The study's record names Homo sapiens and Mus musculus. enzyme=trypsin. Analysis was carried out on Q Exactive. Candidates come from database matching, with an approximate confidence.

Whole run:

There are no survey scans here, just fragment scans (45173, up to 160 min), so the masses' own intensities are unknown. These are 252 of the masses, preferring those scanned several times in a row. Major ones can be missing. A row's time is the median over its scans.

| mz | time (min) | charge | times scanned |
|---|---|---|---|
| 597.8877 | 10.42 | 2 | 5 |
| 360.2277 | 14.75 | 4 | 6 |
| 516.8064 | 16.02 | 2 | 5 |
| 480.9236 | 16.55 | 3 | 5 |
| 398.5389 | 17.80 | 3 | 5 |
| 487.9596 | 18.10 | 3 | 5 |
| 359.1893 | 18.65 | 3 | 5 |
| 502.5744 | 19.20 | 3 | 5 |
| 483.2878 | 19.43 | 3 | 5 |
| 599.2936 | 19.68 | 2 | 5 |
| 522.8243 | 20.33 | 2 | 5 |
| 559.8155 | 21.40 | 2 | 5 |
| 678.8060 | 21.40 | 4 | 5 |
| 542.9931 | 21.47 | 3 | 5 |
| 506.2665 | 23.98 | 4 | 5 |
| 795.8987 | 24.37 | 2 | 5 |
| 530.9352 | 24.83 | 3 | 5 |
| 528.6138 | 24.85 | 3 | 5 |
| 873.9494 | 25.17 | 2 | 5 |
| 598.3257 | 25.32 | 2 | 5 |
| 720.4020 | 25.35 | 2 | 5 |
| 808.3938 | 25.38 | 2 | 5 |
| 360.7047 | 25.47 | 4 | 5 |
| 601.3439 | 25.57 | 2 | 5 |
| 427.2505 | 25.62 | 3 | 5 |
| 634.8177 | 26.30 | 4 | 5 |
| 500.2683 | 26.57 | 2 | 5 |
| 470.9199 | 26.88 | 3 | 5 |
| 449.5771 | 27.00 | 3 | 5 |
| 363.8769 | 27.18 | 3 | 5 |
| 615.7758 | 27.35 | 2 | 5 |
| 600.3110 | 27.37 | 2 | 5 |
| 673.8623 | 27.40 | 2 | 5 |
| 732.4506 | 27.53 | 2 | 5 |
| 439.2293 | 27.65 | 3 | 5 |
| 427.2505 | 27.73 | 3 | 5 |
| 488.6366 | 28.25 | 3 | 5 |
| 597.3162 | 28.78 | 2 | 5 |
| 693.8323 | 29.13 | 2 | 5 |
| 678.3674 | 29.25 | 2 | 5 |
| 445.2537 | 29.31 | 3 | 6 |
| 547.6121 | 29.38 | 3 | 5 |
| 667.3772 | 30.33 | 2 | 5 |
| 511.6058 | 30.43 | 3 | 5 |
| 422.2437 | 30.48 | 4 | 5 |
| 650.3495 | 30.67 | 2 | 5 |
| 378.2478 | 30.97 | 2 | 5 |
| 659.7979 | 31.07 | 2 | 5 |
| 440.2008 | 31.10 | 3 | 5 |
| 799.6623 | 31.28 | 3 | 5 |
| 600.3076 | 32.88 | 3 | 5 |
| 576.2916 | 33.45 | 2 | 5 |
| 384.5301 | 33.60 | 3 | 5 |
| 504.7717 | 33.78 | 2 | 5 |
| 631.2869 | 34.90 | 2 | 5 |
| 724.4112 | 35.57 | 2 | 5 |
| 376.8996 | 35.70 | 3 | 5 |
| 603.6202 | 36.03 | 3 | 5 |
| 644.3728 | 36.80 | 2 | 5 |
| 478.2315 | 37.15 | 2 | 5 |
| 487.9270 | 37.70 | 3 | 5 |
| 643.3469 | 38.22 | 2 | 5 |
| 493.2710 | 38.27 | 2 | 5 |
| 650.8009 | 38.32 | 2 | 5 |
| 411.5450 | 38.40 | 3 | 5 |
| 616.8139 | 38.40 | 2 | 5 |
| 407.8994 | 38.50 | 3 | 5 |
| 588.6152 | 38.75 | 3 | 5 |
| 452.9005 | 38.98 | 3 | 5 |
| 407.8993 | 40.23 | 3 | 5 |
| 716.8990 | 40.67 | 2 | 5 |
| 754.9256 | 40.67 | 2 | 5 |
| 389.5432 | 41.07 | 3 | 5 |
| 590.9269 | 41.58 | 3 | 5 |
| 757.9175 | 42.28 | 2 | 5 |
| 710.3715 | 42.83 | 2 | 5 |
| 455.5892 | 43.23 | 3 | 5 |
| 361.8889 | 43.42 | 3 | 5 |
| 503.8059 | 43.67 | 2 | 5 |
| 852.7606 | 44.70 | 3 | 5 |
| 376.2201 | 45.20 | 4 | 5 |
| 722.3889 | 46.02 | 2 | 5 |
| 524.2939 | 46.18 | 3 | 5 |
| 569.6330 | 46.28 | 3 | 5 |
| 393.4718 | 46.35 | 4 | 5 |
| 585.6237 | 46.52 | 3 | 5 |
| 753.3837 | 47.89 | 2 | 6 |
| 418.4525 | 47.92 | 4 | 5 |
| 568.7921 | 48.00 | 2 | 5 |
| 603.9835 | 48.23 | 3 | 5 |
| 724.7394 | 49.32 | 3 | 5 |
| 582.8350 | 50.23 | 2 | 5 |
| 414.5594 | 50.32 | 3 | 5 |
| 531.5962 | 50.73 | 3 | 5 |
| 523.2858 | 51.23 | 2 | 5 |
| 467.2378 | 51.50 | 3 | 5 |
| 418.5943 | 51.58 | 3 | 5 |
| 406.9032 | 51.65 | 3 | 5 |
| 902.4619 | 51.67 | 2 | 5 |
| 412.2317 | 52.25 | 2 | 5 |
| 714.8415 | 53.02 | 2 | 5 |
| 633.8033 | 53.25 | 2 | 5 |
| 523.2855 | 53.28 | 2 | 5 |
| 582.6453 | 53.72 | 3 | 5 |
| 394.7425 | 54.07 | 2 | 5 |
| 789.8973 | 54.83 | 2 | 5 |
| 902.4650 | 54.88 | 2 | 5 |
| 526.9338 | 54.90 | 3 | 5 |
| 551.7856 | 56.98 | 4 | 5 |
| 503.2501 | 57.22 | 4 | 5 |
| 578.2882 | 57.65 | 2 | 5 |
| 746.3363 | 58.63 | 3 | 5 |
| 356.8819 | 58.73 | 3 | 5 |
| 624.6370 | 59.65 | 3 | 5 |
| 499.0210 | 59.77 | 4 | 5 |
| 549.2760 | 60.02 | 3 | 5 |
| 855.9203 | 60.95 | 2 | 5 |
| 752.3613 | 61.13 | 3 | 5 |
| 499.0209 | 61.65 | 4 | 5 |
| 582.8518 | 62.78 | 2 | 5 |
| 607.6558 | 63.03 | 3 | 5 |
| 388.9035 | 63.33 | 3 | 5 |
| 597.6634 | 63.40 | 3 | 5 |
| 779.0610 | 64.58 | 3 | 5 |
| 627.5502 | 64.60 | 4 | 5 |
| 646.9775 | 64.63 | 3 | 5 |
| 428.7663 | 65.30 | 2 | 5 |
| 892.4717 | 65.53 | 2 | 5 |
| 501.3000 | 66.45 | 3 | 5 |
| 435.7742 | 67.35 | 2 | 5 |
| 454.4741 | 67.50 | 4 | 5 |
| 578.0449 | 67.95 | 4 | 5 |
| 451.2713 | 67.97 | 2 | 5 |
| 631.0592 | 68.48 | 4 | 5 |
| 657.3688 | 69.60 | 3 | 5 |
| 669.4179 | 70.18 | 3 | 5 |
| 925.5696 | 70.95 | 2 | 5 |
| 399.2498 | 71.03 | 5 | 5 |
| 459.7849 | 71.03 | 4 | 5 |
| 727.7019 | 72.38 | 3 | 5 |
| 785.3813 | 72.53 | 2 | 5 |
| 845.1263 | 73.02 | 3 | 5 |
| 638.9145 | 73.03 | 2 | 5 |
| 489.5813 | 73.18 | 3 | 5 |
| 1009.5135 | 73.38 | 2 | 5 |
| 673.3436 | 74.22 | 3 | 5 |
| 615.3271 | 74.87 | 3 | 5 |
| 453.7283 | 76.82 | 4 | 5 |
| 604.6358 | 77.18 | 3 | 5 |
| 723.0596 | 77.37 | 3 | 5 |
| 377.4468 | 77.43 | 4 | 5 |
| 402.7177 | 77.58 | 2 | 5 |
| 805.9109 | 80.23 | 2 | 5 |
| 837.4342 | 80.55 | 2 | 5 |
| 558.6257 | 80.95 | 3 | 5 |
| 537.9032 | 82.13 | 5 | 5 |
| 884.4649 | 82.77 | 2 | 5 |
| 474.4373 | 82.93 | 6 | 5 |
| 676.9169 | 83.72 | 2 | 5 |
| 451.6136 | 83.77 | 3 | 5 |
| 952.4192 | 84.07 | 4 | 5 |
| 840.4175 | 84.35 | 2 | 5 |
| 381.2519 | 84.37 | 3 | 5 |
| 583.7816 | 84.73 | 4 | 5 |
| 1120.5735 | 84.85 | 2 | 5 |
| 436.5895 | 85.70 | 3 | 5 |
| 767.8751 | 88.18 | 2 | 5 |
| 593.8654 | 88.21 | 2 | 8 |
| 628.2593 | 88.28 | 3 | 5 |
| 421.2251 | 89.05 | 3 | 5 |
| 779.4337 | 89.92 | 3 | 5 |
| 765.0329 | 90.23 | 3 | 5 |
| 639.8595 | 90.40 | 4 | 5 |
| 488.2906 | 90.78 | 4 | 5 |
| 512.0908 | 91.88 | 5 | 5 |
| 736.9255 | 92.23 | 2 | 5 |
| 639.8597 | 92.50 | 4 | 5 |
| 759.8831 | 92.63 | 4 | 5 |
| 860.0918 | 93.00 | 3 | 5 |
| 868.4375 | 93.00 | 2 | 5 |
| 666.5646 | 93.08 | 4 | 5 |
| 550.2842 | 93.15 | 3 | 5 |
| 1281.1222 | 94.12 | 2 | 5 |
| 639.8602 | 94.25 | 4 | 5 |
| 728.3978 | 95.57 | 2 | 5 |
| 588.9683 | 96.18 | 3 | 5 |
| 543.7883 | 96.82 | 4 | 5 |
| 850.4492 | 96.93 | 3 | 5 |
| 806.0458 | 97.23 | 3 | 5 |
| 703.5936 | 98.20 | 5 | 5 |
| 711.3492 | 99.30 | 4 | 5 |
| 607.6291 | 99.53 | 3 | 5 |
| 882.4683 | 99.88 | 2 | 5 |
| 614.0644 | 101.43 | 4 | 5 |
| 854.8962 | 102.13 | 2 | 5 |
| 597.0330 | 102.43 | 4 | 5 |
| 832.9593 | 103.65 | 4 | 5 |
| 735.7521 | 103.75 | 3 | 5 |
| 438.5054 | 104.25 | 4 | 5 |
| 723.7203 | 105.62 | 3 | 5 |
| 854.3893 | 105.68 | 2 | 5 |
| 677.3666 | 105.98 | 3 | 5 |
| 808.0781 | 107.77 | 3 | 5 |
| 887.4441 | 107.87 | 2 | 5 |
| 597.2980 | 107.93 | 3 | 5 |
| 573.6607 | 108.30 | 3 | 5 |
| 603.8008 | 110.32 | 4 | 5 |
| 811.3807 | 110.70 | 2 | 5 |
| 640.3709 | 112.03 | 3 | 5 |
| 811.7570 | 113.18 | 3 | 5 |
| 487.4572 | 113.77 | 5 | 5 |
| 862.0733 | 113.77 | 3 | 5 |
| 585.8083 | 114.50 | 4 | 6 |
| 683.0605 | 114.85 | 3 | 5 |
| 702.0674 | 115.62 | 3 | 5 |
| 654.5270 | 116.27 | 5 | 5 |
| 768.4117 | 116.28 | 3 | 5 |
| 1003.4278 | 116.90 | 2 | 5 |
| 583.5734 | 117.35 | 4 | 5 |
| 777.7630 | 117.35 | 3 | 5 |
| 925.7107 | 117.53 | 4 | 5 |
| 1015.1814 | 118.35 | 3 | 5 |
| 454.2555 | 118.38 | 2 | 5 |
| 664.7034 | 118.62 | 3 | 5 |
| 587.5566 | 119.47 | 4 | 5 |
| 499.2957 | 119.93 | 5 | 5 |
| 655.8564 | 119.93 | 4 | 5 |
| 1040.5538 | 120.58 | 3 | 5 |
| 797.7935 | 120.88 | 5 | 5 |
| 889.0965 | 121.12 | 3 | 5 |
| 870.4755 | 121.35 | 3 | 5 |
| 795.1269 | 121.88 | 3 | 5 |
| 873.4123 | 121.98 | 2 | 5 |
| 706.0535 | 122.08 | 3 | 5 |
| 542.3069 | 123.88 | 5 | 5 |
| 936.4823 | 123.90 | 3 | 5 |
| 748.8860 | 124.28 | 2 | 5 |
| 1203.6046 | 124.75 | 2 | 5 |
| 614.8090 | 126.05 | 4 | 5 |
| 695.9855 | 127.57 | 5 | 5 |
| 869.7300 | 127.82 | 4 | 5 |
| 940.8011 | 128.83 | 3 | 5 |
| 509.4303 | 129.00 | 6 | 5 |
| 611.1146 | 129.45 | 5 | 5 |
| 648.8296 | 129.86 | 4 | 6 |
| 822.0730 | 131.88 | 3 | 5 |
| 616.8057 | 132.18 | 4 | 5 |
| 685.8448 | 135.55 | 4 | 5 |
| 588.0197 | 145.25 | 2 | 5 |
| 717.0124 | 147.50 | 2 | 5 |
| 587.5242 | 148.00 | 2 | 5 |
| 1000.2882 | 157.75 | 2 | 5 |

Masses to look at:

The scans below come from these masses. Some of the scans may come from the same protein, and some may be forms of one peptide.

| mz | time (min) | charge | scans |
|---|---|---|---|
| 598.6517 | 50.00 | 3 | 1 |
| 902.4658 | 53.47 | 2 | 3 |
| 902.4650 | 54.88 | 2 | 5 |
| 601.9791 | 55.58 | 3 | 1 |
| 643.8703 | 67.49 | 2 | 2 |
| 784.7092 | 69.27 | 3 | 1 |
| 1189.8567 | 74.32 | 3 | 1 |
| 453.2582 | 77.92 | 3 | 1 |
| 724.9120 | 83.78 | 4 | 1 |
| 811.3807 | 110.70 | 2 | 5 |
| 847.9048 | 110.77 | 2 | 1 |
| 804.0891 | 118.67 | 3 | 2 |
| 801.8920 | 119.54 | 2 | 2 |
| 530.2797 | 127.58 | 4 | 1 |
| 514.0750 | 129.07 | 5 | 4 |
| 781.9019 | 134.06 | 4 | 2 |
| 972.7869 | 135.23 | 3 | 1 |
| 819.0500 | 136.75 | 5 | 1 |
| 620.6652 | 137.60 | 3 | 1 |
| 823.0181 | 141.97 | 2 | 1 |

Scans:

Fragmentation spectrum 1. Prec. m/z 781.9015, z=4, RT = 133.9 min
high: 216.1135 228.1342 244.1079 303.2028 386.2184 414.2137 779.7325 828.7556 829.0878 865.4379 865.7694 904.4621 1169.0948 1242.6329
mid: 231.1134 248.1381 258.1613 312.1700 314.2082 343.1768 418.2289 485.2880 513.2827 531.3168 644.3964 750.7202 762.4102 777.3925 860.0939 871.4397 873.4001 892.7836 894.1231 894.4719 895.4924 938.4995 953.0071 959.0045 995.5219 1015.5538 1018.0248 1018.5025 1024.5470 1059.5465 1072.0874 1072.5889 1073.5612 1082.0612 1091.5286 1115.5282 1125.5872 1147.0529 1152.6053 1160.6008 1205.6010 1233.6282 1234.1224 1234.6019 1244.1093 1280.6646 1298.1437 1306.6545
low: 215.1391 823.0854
Peak labels:
* 303.20 = y3+
* 418.23 = y4+
* 531.32 = y5+
* 644.40 = y6+
* 895.49 = y8+
* 1024.55 = y9+
* 1152.61 = y10+
* 1280.66 = y11+
* 953.01 = y17++
* 1082.06 = y19++
* 1125.59 = y20++
* 750.72 = y20+++
* 1169.09 = y21++
* 779.73 = y21+++
* 1242.63 = y22++
* 828.76 = y22+++
* 1306.65 = y23++
* 871.44 = y23+++
* 904.46 = y24+++
* 228.13 = b3+
* 414.21 = b4+
* 513.28 = b5+
* 1091.53 = b10+
* 865.44 = b23+++
* 1073.56 = y19-NH3++
* 1233.63 = y22-H2O++
* 1234.12 = y22-NH3++
* 1298.14 = y23-NH3++
* 386.22 = a4+
* 485.29 = a5+
* 777.39 = p-H2O++++
* 216.11 = internal GW-CO
* 244.11 = internal GW
* 343.18 = internal GWV
* 829.09 = y22+++ iso1
* 865.77 = b23+++ iso1
Leading candidate: GLGWVQFSSEEGLRNALQQENHIIDGVK - 99%
Protein: SRA stem-loop-interacting RNA-binding protein, mitochondrial (SLIRP, Q9GZT3)

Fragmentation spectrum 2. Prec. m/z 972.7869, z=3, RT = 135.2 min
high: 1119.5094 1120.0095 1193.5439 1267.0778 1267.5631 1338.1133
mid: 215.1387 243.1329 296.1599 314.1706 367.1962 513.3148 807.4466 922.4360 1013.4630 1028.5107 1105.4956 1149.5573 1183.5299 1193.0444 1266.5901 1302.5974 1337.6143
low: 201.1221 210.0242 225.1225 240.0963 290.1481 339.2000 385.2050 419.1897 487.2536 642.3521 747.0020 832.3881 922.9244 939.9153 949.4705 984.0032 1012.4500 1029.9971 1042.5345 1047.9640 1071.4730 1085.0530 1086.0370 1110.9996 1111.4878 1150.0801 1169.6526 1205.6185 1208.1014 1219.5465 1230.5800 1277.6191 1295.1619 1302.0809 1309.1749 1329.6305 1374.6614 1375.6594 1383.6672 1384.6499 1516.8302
Peak labels:
* 513.31 = y4+
* 642.35 = y5+
* 1013.46 = y15++
* 1119.51 = y17++
* 1193.04 = y18++
* 1266.59 = y19++
* 1302.08 = y20++
* 1337.61 = y21++
* 243.13 = b2+
* 314.17 = b3+
* 385.21 = b4+
* 1012.45 = y8-NH3+
* 1111.00 = y17-NH3++
* 225.12 = b2-H2O+
* 296.16 = b3-H2O+
* 367.20 = b4-H2O+
* 215.14 = a2+
* 290.15 = internal AAF
* 339.20 = internal PQL
* 1120.01 = y17++ iso1
* 1193.54 = y18++ iso1
* 1338.11 = y21++ iso1
Leading candidate: EIAAFFPDFSEQRWYEEEEPQLR - 90%
Protein: Nucleoside diphosphate kinase 6 (NME6, O75414)

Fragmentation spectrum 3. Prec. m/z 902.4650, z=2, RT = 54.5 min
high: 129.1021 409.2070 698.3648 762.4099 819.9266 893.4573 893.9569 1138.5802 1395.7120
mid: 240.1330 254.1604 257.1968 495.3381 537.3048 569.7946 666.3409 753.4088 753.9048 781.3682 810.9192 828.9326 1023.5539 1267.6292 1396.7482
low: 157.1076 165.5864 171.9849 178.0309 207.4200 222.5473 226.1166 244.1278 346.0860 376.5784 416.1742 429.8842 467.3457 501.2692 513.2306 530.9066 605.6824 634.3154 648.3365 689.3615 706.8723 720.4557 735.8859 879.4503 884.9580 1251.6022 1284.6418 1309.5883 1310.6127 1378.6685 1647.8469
Peak labels:
* 409.21 = y3+
* 537.30 = y4+
* 666.34 = y5+
* 781.37 = y6+
* 1309.59 = y11+
* 254.16 = b2+
* 495.34 = b4+
* 720.46 = b6+
* 1023.55 = b9+
* 1138.58 = b10+
* 569.79 = b10++
* 1267.63 = b11+
* 634.32 = b11++
* 1395.71 = b12+
* 698.36 = b12++
* 762.41 = b13++
* 819.93 = b14++
* 648.34 = y5-H2O+
* 689.36 = b12-H2O++
* 753.41 = b13-H2O++
* 753.90 = b13-NH3++
* 810.92 = b14-H2O++
* 467.35 = a4+
* 893.46 = p-H2O++
* 893.96 = p-NH3++
* 226.12 = internal PQ
* 244.13 = internal KD
* 257.20 = internal KK
* 501.27 = internal DEKK
Leading candidate: RPKLPQTSDDEKKDF - 99%
Protein: SRA stem-loop-interacting RNA-binding protein, mitochondrial (SLIRP, Q9GZT3)

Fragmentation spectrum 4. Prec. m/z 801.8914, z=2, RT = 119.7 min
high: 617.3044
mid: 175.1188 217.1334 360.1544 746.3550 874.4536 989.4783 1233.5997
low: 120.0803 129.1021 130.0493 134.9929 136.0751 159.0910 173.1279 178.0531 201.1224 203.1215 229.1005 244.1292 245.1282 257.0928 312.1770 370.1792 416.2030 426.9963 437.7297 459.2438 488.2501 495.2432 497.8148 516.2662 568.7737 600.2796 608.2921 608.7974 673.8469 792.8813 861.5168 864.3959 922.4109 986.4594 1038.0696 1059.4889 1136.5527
Peak labels:
* 175.12 = y1+
* 312.18 = y2+
* 459.24 = y3+
* 516.27 = y4+
* 617.30 = y5+
* 746.36 = y6+
* 874.45 = y7+
* 437.73 = y7++
* 989.48 = y8+
* 495.24 = y8++
* 1136.55 = y9+
* 568.77 = y9++
* 1233.60 = y10+
* 673.85 = y11++
* 257.09 = b2+
* 370.18 = b3+
* 986.46 = b8+
* 600.28 = y5-NH3+
* 608.29 = y10-H2O++
* 608.80 = y10-NH3++
* 229.10 = a2+
* 792.88 = p-H2O++
* 217.13 = internal PF-CO
* 244.13 = internal DK
* 245.13 = internal PF
* 360.15 = internal PFD
* 488.25 = internal PFDK
* 120.08 = immonium F
Leading candidate: C(pyrocam)ILPFDKETGFHR - 75%
Protein: SRA stem-loop-interacting RNA-binding protein, mitochondrial (SLIRP, Q9GZT3), if the peptide is right

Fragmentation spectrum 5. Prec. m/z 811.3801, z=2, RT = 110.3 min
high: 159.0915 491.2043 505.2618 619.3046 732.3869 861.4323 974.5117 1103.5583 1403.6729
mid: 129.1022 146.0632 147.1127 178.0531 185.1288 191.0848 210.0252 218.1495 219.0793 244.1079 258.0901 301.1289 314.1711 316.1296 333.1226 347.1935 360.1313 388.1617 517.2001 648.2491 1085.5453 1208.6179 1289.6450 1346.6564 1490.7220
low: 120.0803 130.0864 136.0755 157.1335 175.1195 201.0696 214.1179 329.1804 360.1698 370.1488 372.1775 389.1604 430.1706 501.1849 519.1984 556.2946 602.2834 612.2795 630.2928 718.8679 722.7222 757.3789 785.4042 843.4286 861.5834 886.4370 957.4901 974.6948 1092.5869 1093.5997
Peak labels:
* 147.11 = y1+
* 218.15 = y2+
* 347.19 = y3+
* 505.26 = y5+
* 619.30 = y6+
* 732.39 = y7+
* 861.43 = y8+
* 974.51 = y9+
* 1103.56 = y10+
* 1289.65 = y11+
* 1346.66 = y12+
* 1403.67 = y13+
* 1490.72 = y14+
* 219.08 = b2+
* 333.12 = b4+
* 519.20 = b5+
* 648.25 = b6+
* 129.10 = y1-H2O+
* 130.09 = y1-NH3+
* 329.18 = y3-H2O+
* 602.28 = y6-NH3+
* 843.43 = y8-H2O+
* 957.49 = y9-NH3+
* 1085.55 = y10-H2O+
* 201.07 = b2-H2O+
* 258.09 = b3-H2O+
* 501.18 = b5-H2O+
* 191.08 = a2+
* 491.20 = a5+
* 244.11 = internal GW
* 301.13 = internal GGW
* 316.13 = internal WE
* 372.18 = internal ELE
* 388.16 = internal SGGW
* 430.17 = internal GGWE
* 159.09 = immonium W
Leading candidate: MSGGWELELNGTEAK - 99%
Protein: Complement component 1 Q subcomponent-binding protein, mitochondrial (C1QBP, Q07021)

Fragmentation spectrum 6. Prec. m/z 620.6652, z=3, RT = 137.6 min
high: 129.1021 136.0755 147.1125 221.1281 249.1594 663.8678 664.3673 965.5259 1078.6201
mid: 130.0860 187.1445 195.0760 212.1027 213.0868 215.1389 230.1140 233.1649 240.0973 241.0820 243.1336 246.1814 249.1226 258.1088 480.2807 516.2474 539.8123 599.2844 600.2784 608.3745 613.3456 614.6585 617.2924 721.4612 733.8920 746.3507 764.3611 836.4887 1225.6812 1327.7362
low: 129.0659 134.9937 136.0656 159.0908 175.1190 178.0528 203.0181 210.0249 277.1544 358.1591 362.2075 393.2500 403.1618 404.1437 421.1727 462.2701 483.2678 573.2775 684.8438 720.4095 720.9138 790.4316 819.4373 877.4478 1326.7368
Peak labels:
* 147.11 = y1+
* 246.18 = y2+
* 393.25 = y3+
* 480.28 = y4+
* 608.37 = y5+
* 721.46 = y6+
* 836.49 = y7+
* 965.53 = y8+
* 483.27 = y8++
* 1078.62 = y9+
* 539.81 = y9++
* 1225.68 = y10+
* 613.35 = y10++
* 1326.74 = y11+
* 663.87 = y11++
* 720.41 = y12++
* 258.11 = b2+
* 421.17 = b3+
* 129.10 = y1-H2O+
* 130.09 = y1-NH3+
* 462.27 = y4-H2O+
* 240.10 = b2-H2O+
* 241.08 = b2-NH3+
* 403.16 = b3-H2O+
* 404.14 = b3-NH3+
* 516.25 = b4-H2O+
* 617.29 = b5-H2O+
* 764.36 = b6-H2O+
* 877.45 = b7-H2O+
* 230.11 = a2+
* 614.66 = p-H2O+++
* 187.14 = internal IT-CO
* 215.14 = internal IT
* 221.13 = internal TF-CO
* 243.13 = internal LE
* 249.12 = internal TF
* 249.16 = internal YI-CO
* 277.15 = internal YI
* 358.16 = internal LED
* 362.21 = internal ITF
* 136.08 = immonium Y
* 664.37 = y11++ iso1
* 720.91 = y12++ iso1
* 1327.74 = y11+ iso1
Leading candidate: QEYITFLEDLKSFVK - 99%
Protein: Complement component 1 Q subcomponent-binding protein, mitochondrial (C1QBP, Q07021)

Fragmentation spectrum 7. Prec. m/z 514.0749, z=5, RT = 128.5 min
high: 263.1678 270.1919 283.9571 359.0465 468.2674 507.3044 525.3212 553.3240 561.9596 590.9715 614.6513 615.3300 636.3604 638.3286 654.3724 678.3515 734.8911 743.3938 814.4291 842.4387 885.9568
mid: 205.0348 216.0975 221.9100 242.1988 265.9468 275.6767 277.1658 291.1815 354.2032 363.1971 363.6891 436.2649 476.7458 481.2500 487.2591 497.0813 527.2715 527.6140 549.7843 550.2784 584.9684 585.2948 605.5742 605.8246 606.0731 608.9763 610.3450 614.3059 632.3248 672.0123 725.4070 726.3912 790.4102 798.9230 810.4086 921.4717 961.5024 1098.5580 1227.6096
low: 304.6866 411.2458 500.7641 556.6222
Peak labels:
* 411.25 = y3+
* 468.27 = y4+
* 615.33 = y5+
* 743.39 = y6+
* 814.43 = y7+
* 961.50 = y8+
* 481.25 = y8++
* 1227.61 = y10+
* 614.31 = y10++
* 678.35 = y11++
* 798.92 = y13++
* 842.44 = y14++
* 561.96 = y14+++
* 885.96 = y15++
* 590.97 = y15+++
* 921.47 = y16++
* 614.65 = y16+++
* 638.33 = y17+++
* 672.01 = y18+++
* 270.19 = b2+
* 553.32 = b4+
* 277.17 = b4++
* 654.37 = b5+
* 725.41 = b6+
* 1098.56 = b10+
* 549.78 = b10++
* 734.89 = b13++
* 363.69 = y6-NH3++
* 790.41 = y13-NH3++
* 636.36 = b5-H2O+
* 354.20 = b6-H2O++
* 726.39 = b13-NH3++
* 242.20 = a2+
* 216.10 = internal SQ
Leading candidate: RIPWTAASSQLKEHFAQFGHVR - 99%
Protein: SRA stem-loop-interacting RNA-binding protein, mitochondrial (SLIRP, Q9GZT3)

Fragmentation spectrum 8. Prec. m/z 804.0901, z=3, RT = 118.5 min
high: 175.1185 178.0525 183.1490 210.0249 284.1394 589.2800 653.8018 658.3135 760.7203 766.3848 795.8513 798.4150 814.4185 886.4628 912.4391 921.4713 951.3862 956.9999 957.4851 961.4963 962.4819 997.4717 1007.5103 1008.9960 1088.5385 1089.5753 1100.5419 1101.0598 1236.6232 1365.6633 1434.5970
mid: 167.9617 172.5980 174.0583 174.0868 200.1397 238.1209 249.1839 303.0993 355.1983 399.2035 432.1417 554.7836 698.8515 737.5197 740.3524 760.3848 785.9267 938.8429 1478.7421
Peak labels:
* 175.12 = y1+
* 961.50 = y8+
* 921.47 = y16++
* 957.00 = y17++
* 1007.51 = y18++
* 1100.54 = y19++
* 766.38 = y20+++
* 814.42 = b8+
* 399.20 = y7-NH3++
* 183.15 = a2+
* 798.42 = p-NH3+++
Leading candidate: IPWTAASSQLKEHFAQFGHVR - 90%
Protein: SRA stem-loop-interacting RNA-binding protein, mitochondrial (SLIRP, Q9GZT3)

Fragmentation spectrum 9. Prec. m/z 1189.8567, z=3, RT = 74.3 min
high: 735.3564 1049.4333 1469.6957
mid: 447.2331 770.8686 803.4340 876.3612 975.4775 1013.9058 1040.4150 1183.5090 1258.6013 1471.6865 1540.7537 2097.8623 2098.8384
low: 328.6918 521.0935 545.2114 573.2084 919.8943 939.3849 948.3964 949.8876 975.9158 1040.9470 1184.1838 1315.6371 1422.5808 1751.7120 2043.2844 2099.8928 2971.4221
Peak labels: nothing assigned
Leading candidate: unknown

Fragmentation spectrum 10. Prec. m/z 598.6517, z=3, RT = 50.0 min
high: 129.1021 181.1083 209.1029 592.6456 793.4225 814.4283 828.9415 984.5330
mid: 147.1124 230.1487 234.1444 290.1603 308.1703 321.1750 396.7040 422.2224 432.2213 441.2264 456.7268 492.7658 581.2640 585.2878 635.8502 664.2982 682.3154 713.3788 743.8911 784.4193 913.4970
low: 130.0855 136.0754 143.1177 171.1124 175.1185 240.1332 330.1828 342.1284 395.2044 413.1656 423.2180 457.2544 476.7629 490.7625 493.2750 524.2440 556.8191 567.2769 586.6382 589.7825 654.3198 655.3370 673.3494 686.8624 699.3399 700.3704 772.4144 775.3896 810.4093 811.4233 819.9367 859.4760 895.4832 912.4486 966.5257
Peak labels:
* 147.11 = y1+
* 234.14 = y2+
* 321.18 = y3+
* 422.22 = y4+
* 585.29 = y5+
* 713.38 = y6+
* 814.43 = y7+
* 913.50 = y8+
* 457.25 = y8++
* 984.53 = y9+
* 492.77 = y9++
* 556.82 = y10++
* 635.85 = y12++
* 700.37 = y13++
* 743.89 = y14++
* 793.42 = y15++
* 828.94 = y16++
* 209.10 = b2+
* 308.17 = b3+
* 395.20 = b4+
* 524.24 = b5+
* 581.26 = b6+
* 682.32 = b7+
* 810.41 = b8+
* 441.23 = b9++
* 490.76 = b10++
* 686.86 = b13++
* 129.10 = y1-H2O+
* 130.09 = y1-NH3+
* 567.28 = y5-H2O+
* 895.48 = y8-H2O+
* 966.53 = y9-H2O+
* 784.42 = y15-H2O++
* 819.94 = y16-H2O++
* 290.16 = b3-H2O+
* 664.30 = b7-H2O+
* 396.70 = b8-H2O++
* 432.22 = b9-H2O++
* 181.11 = a2+
* 654.32 = a7+
* 592.65 = p-H2O+++
* 143.12 = internal AV-CO
* 171.11 = internal AV
* 230.15 = internal TK
* 136.08 = immonium Y
Leading candidate: HAVSEGTKAVTKYTSSK - 99%
Protein: Histone H2B type 1-C/E/F/G/I (H2BC4, P62807) (or a close relative)

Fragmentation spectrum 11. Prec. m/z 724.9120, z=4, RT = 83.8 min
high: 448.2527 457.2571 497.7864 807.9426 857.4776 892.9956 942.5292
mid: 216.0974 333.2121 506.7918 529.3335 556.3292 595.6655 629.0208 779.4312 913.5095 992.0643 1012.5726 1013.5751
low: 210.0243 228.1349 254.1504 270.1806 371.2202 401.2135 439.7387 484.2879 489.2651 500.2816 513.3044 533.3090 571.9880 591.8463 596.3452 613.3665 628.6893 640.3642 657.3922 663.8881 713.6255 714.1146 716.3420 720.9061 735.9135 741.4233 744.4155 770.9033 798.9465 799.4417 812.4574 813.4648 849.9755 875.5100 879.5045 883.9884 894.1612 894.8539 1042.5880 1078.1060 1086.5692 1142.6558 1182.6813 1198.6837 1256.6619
Peak labels:
* 333.21 = y3+
* 529.33 = y5+
* 629.02 = y20+++
* 875.51 = y27+++
* 216.10 = b2+
* 401.21 = b4+
* 500.28 = b5+
* 613.37 = b6+
* 741.42 = b7+
* 812.46 = b8+
* 913.51 = b9+
* 457.26 = b9++
* 1012.57 = b10+
* 506.79 = b10++
* 556.33 = b11++
* 1182.68 = b12+
* 591.85 = b12++
* 640.36 = y6-H2O+
* 596.35 = b6-NH3+
* 448.25 = b9-H2O++
* 497.79 = b10-H2O++
* 228.13 = internal AVG
* 270.18 = internal VVA
* 813.46 = b8+ iso1
Leading candidate: SQGKVLQATVVAVGSGGKGKSGEIEPVSVK - 90%
Protein: 10 kDa heat shock protein, mitochondrial (Hspe1, Q64433, Mus musculus)

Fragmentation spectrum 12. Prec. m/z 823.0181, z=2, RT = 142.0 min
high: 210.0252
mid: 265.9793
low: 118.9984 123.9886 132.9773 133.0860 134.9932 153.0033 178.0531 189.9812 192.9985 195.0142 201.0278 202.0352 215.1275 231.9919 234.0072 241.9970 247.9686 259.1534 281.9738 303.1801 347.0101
Peak labels:
* 303.18 = y3+
Leading candidate: LPKLTPPALRAALGAR - 40%
Protein: Uncharacterized protein C9orf50 (C9orf50, Q5SZB4), if the peptide is right

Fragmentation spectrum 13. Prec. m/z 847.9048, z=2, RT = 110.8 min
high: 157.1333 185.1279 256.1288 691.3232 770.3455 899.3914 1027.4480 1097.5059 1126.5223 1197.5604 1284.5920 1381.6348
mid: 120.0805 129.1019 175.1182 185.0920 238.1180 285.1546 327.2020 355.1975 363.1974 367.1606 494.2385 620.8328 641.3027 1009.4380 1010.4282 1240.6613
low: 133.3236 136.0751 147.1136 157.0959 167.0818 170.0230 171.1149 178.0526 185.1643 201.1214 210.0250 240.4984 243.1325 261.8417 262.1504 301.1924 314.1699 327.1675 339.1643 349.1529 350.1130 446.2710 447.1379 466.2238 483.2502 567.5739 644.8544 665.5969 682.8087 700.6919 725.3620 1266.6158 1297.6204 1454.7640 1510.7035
Peak labels:
* 175.12 = y1+
* 262.15 = y2+
* 363.20 = y3+
* 494.24 = y4+
* 641.30 = y5+
* 770.35 = y6+
* 899.39 = y7+
* 1027.45 = y8+
* 1126.52 = y9+
* 1197.56 = y10+
* 1284.59 = y11+
* 1381.63 = y12+
* 691.32 = y12++
* 185.13 = b2+
* 314.17 = b3+
* 1009.44 = y8-H2O+
* 1010.43 = y8-NH3+
* 682.81 = y12-NH3++
* 157.13 = a2+
* 157.10 = internal PS-CO
* 167.08 = internal PS-H2O
* 185.09 = internal PS
* 238.12 = internal PSA-H2O
* 243.13 = internal LE
* 256.13 = internal PSA
* 355.20 = internal PSAV
* 120.08 = immonium F
Leading candidate: ALEPSAVQEEFMTSR - 99%
Protein: DNA polymerase subunit gamma-1 (POLG, P54098)

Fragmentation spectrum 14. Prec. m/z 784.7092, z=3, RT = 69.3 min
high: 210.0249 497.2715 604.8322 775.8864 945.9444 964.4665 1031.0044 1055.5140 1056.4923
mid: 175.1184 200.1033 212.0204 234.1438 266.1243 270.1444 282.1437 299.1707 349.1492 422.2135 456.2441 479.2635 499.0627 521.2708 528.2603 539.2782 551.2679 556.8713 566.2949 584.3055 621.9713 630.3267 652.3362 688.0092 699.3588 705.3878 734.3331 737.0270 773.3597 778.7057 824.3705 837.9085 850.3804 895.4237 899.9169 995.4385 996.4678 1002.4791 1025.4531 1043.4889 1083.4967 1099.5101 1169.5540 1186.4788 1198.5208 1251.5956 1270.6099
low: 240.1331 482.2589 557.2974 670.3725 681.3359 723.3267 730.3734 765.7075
Peak labels:
* 175.12 = y1+
* 705.39 = y7+
* 964.47 = y10+
* 551.27 = y11++
* 837.91 = y16++
* 895.42 = y17++
* 945.94 = y18++
* 1002.48 = y19++
* 1031.00 = y20++
* 349.15 = b4+
* 1251.60 = b12+
* 824.37 = b16++
* 778.71 = p-H2O+++
Leading candidate: GSFGLTDTRNTTHGSDSVVSASR - 90%
Protein: Nucleoside diphosphate kinase 6 (NME6, O75414)
Looks chimeric with: HQGVMVGMGQKDSYVGDEAQSK/3 at m/z 784.37, with y2+ 234.14, b2+ 266.12, b4+ 422.21, y7+ 734.33, y9+ 996.47, y10+ 1083.50, y11+ 1198.52

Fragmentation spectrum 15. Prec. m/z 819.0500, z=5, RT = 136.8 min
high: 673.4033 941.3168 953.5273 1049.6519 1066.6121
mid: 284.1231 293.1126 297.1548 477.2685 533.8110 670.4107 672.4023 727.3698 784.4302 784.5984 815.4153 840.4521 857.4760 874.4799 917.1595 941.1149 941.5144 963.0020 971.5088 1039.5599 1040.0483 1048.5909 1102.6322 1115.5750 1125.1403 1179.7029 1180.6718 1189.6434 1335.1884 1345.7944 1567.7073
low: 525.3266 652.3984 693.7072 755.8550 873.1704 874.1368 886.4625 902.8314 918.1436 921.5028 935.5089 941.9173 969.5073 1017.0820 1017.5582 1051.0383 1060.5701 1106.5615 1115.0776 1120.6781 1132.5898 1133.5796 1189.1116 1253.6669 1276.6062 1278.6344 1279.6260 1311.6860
Peak labels:
* 1049.65 = y9+
* 525.33 = y9++
* 1120.68 = y10+
* 1345.79 = y12+
* 673.40 = y12++
* 1017.08 = y18++
* 1125.14 = y20++
* 874.14 = y23+++
* 917.16 = y24+++
* 971.51 = y25+++
* 670.41 = b6+
* 953.53 = b9+
* 477.27 = b9++
* 1066.61 = b10+
* 533.81 = b10++
* 1179.70 = b11+
* 652.40 = b6-H2O+
* 935.51 = b9-H2O+
* 1048.59 = b10-H2O+
* 284.12 = internal PAD
* 293.11 = internal YE
* 297.15 = internal APQ
Leading candidate: ILDKSLPADILYEDQQCLVFRDVAPQAPVHFLVIPK - 90%
Protein: Adenosine 5'-monophosphoramidase HINT2 (HINT2, Q9BX68)

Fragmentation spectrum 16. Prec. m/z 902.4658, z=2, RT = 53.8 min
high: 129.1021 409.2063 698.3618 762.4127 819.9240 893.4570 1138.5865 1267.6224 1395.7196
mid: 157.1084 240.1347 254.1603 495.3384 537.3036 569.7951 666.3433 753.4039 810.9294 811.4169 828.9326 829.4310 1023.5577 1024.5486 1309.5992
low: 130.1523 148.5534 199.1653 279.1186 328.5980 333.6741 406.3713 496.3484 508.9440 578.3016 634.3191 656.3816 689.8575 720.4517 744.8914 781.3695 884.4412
The same precursor as scan 3. Recurring here: scan 3's b12++, b13++, b14++, y3+, y4+, y5+, y6+ and y11+.
Peak labels:
* 409.21 = y3+
* 537.30 = y4+
* 666.34 = y5+
* 781.37 = y6+
* 1309.60 = y11+
* 254.16 = b2+
* 495.34 = b4+
* 720.45 = b6+
* 1023.56 = b9+
* 1138.59 = b10+
* 569.80 = b10++
* 1267.62 = b11+
* 634.32 = b11++
* 1395.72 = b12+
* 698.36 = b12++
* 762.41 = b13++
* 819.92 = b14++
* 689.86 = b12-NH3++
* 753.40 = b13-H2O++
* 810.93 = b14-H2O++
* 811.42 = b14-NH3++
* 893.46 = p-H2O++
Leading candidate: RPKLPQTSDDEKKDF - 99%
Protein: SRA stem-loop-interacting RNA-binding protein, mitochondrial (SLIRP, Q9GZT3)

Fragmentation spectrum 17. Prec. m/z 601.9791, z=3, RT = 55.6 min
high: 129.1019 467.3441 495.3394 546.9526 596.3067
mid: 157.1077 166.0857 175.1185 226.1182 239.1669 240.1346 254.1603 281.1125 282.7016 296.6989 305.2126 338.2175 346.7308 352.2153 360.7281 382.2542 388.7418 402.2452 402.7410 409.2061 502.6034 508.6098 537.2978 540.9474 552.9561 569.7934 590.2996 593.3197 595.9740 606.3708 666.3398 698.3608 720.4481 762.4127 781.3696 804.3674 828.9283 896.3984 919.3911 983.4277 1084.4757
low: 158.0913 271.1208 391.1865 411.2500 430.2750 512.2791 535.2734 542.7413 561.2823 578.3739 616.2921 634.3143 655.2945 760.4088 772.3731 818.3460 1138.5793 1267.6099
Same neutral mass as scan 3, at another charge. Recurring here: that scan's b11+, b11++, b12++, b13++, y3+, y4+, y5+ and y6+.
Peak labels:
* 166.09 = y1+
* 281.11 = y2+
* 409.21 = y3+
* 537.30 = y4+
* 666.34 = y5+
* 781.37 = y6+
* 391.19 = y6++
* 896.40 = y7+
* 983.43 = y8+
* 1084.48 = y9+
* 542.74 = y9++
* 655.29 = y11++
* 254.16 = b2+
* 382.25 = b3+
* 495.34 = b4+
* 296.70 = b5++
* 720.45 = b6+
* 360.73 = b6++
* 411.25 = b7++
* 512.28 = b9++
* 1138.58 = b10+
* 569.79 = b10++
* 1267.61 = b11+
* 634.31 = b11++
* 698.36 = b12++
* 762.41 = b13++
* 239.17 = b4-H2O++
* 352.22 = b6-NH3++
* 402.25 = b7-H2O++
* 402.74 = b7-NH3++
* 561.28 = b10-NH3++
* 467.34 = a4+
* 595.97 = p-H2O+++
* 596.31 = p-NH3+++
* 226.12 = internal PQ
Leading candidate: RPKLPQTSDDEKKDF - 99%
Protein: SRA stem-loop-interacting RNA-binding protein, mitochondrial (SLIRP, Q9GZT3)

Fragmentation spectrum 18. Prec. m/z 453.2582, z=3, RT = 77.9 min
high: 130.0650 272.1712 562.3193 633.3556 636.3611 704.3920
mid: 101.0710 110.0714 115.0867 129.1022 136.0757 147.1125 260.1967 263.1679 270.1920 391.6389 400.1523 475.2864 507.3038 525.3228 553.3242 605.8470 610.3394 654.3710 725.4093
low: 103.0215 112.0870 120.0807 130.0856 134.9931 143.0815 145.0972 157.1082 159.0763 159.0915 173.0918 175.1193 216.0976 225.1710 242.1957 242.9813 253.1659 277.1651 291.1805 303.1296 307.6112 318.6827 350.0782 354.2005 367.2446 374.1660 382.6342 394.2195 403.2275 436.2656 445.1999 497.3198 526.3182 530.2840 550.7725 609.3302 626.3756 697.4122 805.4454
Relative to scan 7, the neutral mass is about 1208.59 Da lighter. The peaks in common include scan 7's b2+, b4+, b4++, b5+ and b6+.
Peak labels:
* 147.11 = y1+
* 260.20 = y2+
* 475.29 = y4+
* 562.32 = y5+
* 633.36 = y6+
* 704.39 = y7+
* 805.45 = y8+
* 403.23 = y8++
* 270.19 = b2+
* 367.24 = b3+
* 553.32 = b4+
* 277.17 = b4++
* 654.37 = b5+
* 725.41 = b6+
* 129.10 = y1-H2O+
* 130.09 = y1-NH3+
* 394.22 = y8-H2O++
* 253.17 = b2-NH3+
* 175.12 = b3-H2O++
* 636.36 = b5-H2O+
* 318.68 = b5-H2O++
* 354.20 = b6-H2O++
* 242.20 = a2+
* 626.38 = a5+
* 697.41 = a6+
* 115.09 = internal AA-CO
* 143.08 = internal AA
* 145.10 = internal TA-CO
* 159.08 = internal AS
* 173.09 = internal TA
* 216.10 = internal SQ
* 303.13 = internal SSQ
* 374.17 = internal ASSQ
* 101.07 = immonium Q
* 112.09 = immonium R-NH3
* 159.09 = immonium W
Leading candidate: RIPWTAASSQLK - 99%
Protein: SRA stem-loop-interacting RNA-binding protein, mitochondrial (SLIRP, Q9GZT3)

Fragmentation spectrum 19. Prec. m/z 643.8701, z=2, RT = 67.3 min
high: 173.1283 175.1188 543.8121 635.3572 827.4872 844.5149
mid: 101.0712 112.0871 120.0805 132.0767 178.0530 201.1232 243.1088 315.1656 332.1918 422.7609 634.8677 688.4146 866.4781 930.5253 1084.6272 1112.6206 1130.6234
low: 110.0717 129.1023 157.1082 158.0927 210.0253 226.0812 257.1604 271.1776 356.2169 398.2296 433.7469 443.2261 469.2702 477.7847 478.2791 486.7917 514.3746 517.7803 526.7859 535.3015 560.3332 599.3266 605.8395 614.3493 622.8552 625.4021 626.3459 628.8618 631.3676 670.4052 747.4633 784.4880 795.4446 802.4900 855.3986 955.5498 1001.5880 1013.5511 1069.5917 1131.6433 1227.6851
Peak labels: nothing assigned
Leading candidate: unassigned

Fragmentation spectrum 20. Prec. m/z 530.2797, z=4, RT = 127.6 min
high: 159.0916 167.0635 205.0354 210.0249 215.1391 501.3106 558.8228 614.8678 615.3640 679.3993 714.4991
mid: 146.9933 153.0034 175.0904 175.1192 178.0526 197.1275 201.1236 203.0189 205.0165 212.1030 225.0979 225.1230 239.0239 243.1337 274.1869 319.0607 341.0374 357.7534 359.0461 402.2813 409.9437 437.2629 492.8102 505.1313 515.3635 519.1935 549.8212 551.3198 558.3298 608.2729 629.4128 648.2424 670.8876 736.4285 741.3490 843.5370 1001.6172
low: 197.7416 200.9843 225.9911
Compared with scan 5, this peptide measures about 496.34 Da heavier. The peaks in common include scan 5's b5+ and b6+. Moved by the same mass: scan 5's y2+ to 714.50 (y6+ here), y3+ to 843.54 (y7+ here), y5+ to 1001.62 (y9+ here).
Peak labels:
* 402.28 = y3+
* 515.36 = y4+
* 714.50 = y6+
* 357.75 = y6++
* 843.54 = y7+
* 1001.62 = y9+
* 501.31 = y9++
* 558.33 = y10++
* 614.87 = y11++
* 679.40 = y12++
* 519.19 = b5+
* 648.24 = b6+
* 549.82 = y10-NH3++
* 670.89 = y12-NH3++
* 159.09 = immonium W
Leading candidate: MSGGWELELNGTEAKLVRK - 99%
Protein: Complement component 1 Q subcomponent-binding protein, mitochondrial (C1QBP, Q07021)

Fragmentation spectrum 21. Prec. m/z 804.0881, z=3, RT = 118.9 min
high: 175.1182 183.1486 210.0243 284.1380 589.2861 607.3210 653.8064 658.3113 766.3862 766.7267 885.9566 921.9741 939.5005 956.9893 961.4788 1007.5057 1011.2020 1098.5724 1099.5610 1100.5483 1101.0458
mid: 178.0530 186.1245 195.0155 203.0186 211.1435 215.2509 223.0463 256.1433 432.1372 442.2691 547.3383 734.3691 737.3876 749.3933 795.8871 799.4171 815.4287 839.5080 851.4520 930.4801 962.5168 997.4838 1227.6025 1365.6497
The same precursor as scan 8 and at about the same time. Recurring here: that scan's y1+, y17++, y18++, y19++ and y20+++.
Peak labels:
* 175.12 = y1+
* 1098.57 = y9+
* 1227.60 = y10+
* 885.96 = y15++
* 956.99 = y17++
* 1007.51 = y18++
* 1100.55 = y19++
* 766.39 = y20+++
* 211.14 = b2+
* 183.15 = a2+
* 766.73 = y20+++ iso1
* 1101.05 = y19++ iso1
Leading candidate: IPWTAASSQLKEHFAQFGHVR - 90%
Protein: SRA stem-loop-interacting RNA-binding protein, mitochondrial (SLIRP, Q9GZT3)

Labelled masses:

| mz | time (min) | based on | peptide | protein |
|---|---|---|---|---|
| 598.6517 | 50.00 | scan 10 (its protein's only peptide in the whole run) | HAVSEGTKAVTKYTSSK | H2BC4 (or a close relative) (rests on one peptide) |
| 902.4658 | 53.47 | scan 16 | RPKLPQTSDDEKKDF | SLIRP |
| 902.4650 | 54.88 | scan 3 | RPKLPQTSDDEKKDF | SLIRP |
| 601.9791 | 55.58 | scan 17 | RPKLPQTSDDEKKDF | SLIRP |
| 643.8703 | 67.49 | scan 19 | no label | - |
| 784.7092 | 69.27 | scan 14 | GSFGLTDTRNTTHGSDSVVSASR | NME6 |
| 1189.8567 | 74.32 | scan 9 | no label | - |
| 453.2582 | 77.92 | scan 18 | RIPWTAASSQLK | SLIRP |
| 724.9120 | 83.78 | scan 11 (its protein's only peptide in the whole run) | SQGKVLQATVVAVGSGGKGKSGEIEPVSVK | Hspe1 (rests on one peptide) |
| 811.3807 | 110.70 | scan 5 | MSGGWELELNGTEAK | C1QBP |
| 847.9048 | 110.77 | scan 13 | ALEPSAVQEEFMTSR | POLG |
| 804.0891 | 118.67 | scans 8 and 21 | IPWTAASSQLKEHFAQFGHVR | SLIRP |
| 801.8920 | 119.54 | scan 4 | C(pyrocam)ILPFDKETGFHR (uncertain) | SLIRP, if the peptide is right |
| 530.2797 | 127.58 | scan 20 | MSGGWELELNGTEAKLVRK | C1QBP |
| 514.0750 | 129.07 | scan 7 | RIPWTAASSQLKEHFAQFGHVR | SLIRP |
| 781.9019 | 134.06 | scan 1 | GLGWVQFSSEEGLRNALQQENHIIDGVK | SLIRP |
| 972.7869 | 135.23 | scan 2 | EIAAFFPDFSEQRWYEEEEPQLR | NME6 |
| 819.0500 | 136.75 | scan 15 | ILDKSLPADILYEDQQCLVFRDVAPQAPVHFLVIPK | HINT2 |
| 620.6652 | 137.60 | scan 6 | QEYITFLEDLKSFVK | C1QBP |
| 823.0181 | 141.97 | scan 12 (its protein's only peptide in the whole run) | LPKLTPPALRAALGAR (only a guess) | C9orf50, if the peptide is right (rests on one peptide) |

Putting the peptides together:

- Scans 1, 3, 7, 8, 16, 17, 18 and 21: 5 peptides of SRA stem-loop-interacting RNA-binding protein, mitochondrial (SLIRP, Q9GZT3). These scans cover residues 25-46, 61-88 and 95-109 of its 109 residues. Scan 4 may belong here too.
- Scans 2 and 14: 2 peptides of Nucleoside diphosphate kinase 6 (NME6, O75414). These scans cover residues 117-162 of its 186 residues.
- Scans 5, 6 and 20: 3 peptides of Complement component 1 Q subcomponent-binding protein, mitochondrial (C1QBP, Q07021). These scans cover residues 105-123 and 266-280 of its 282 residues.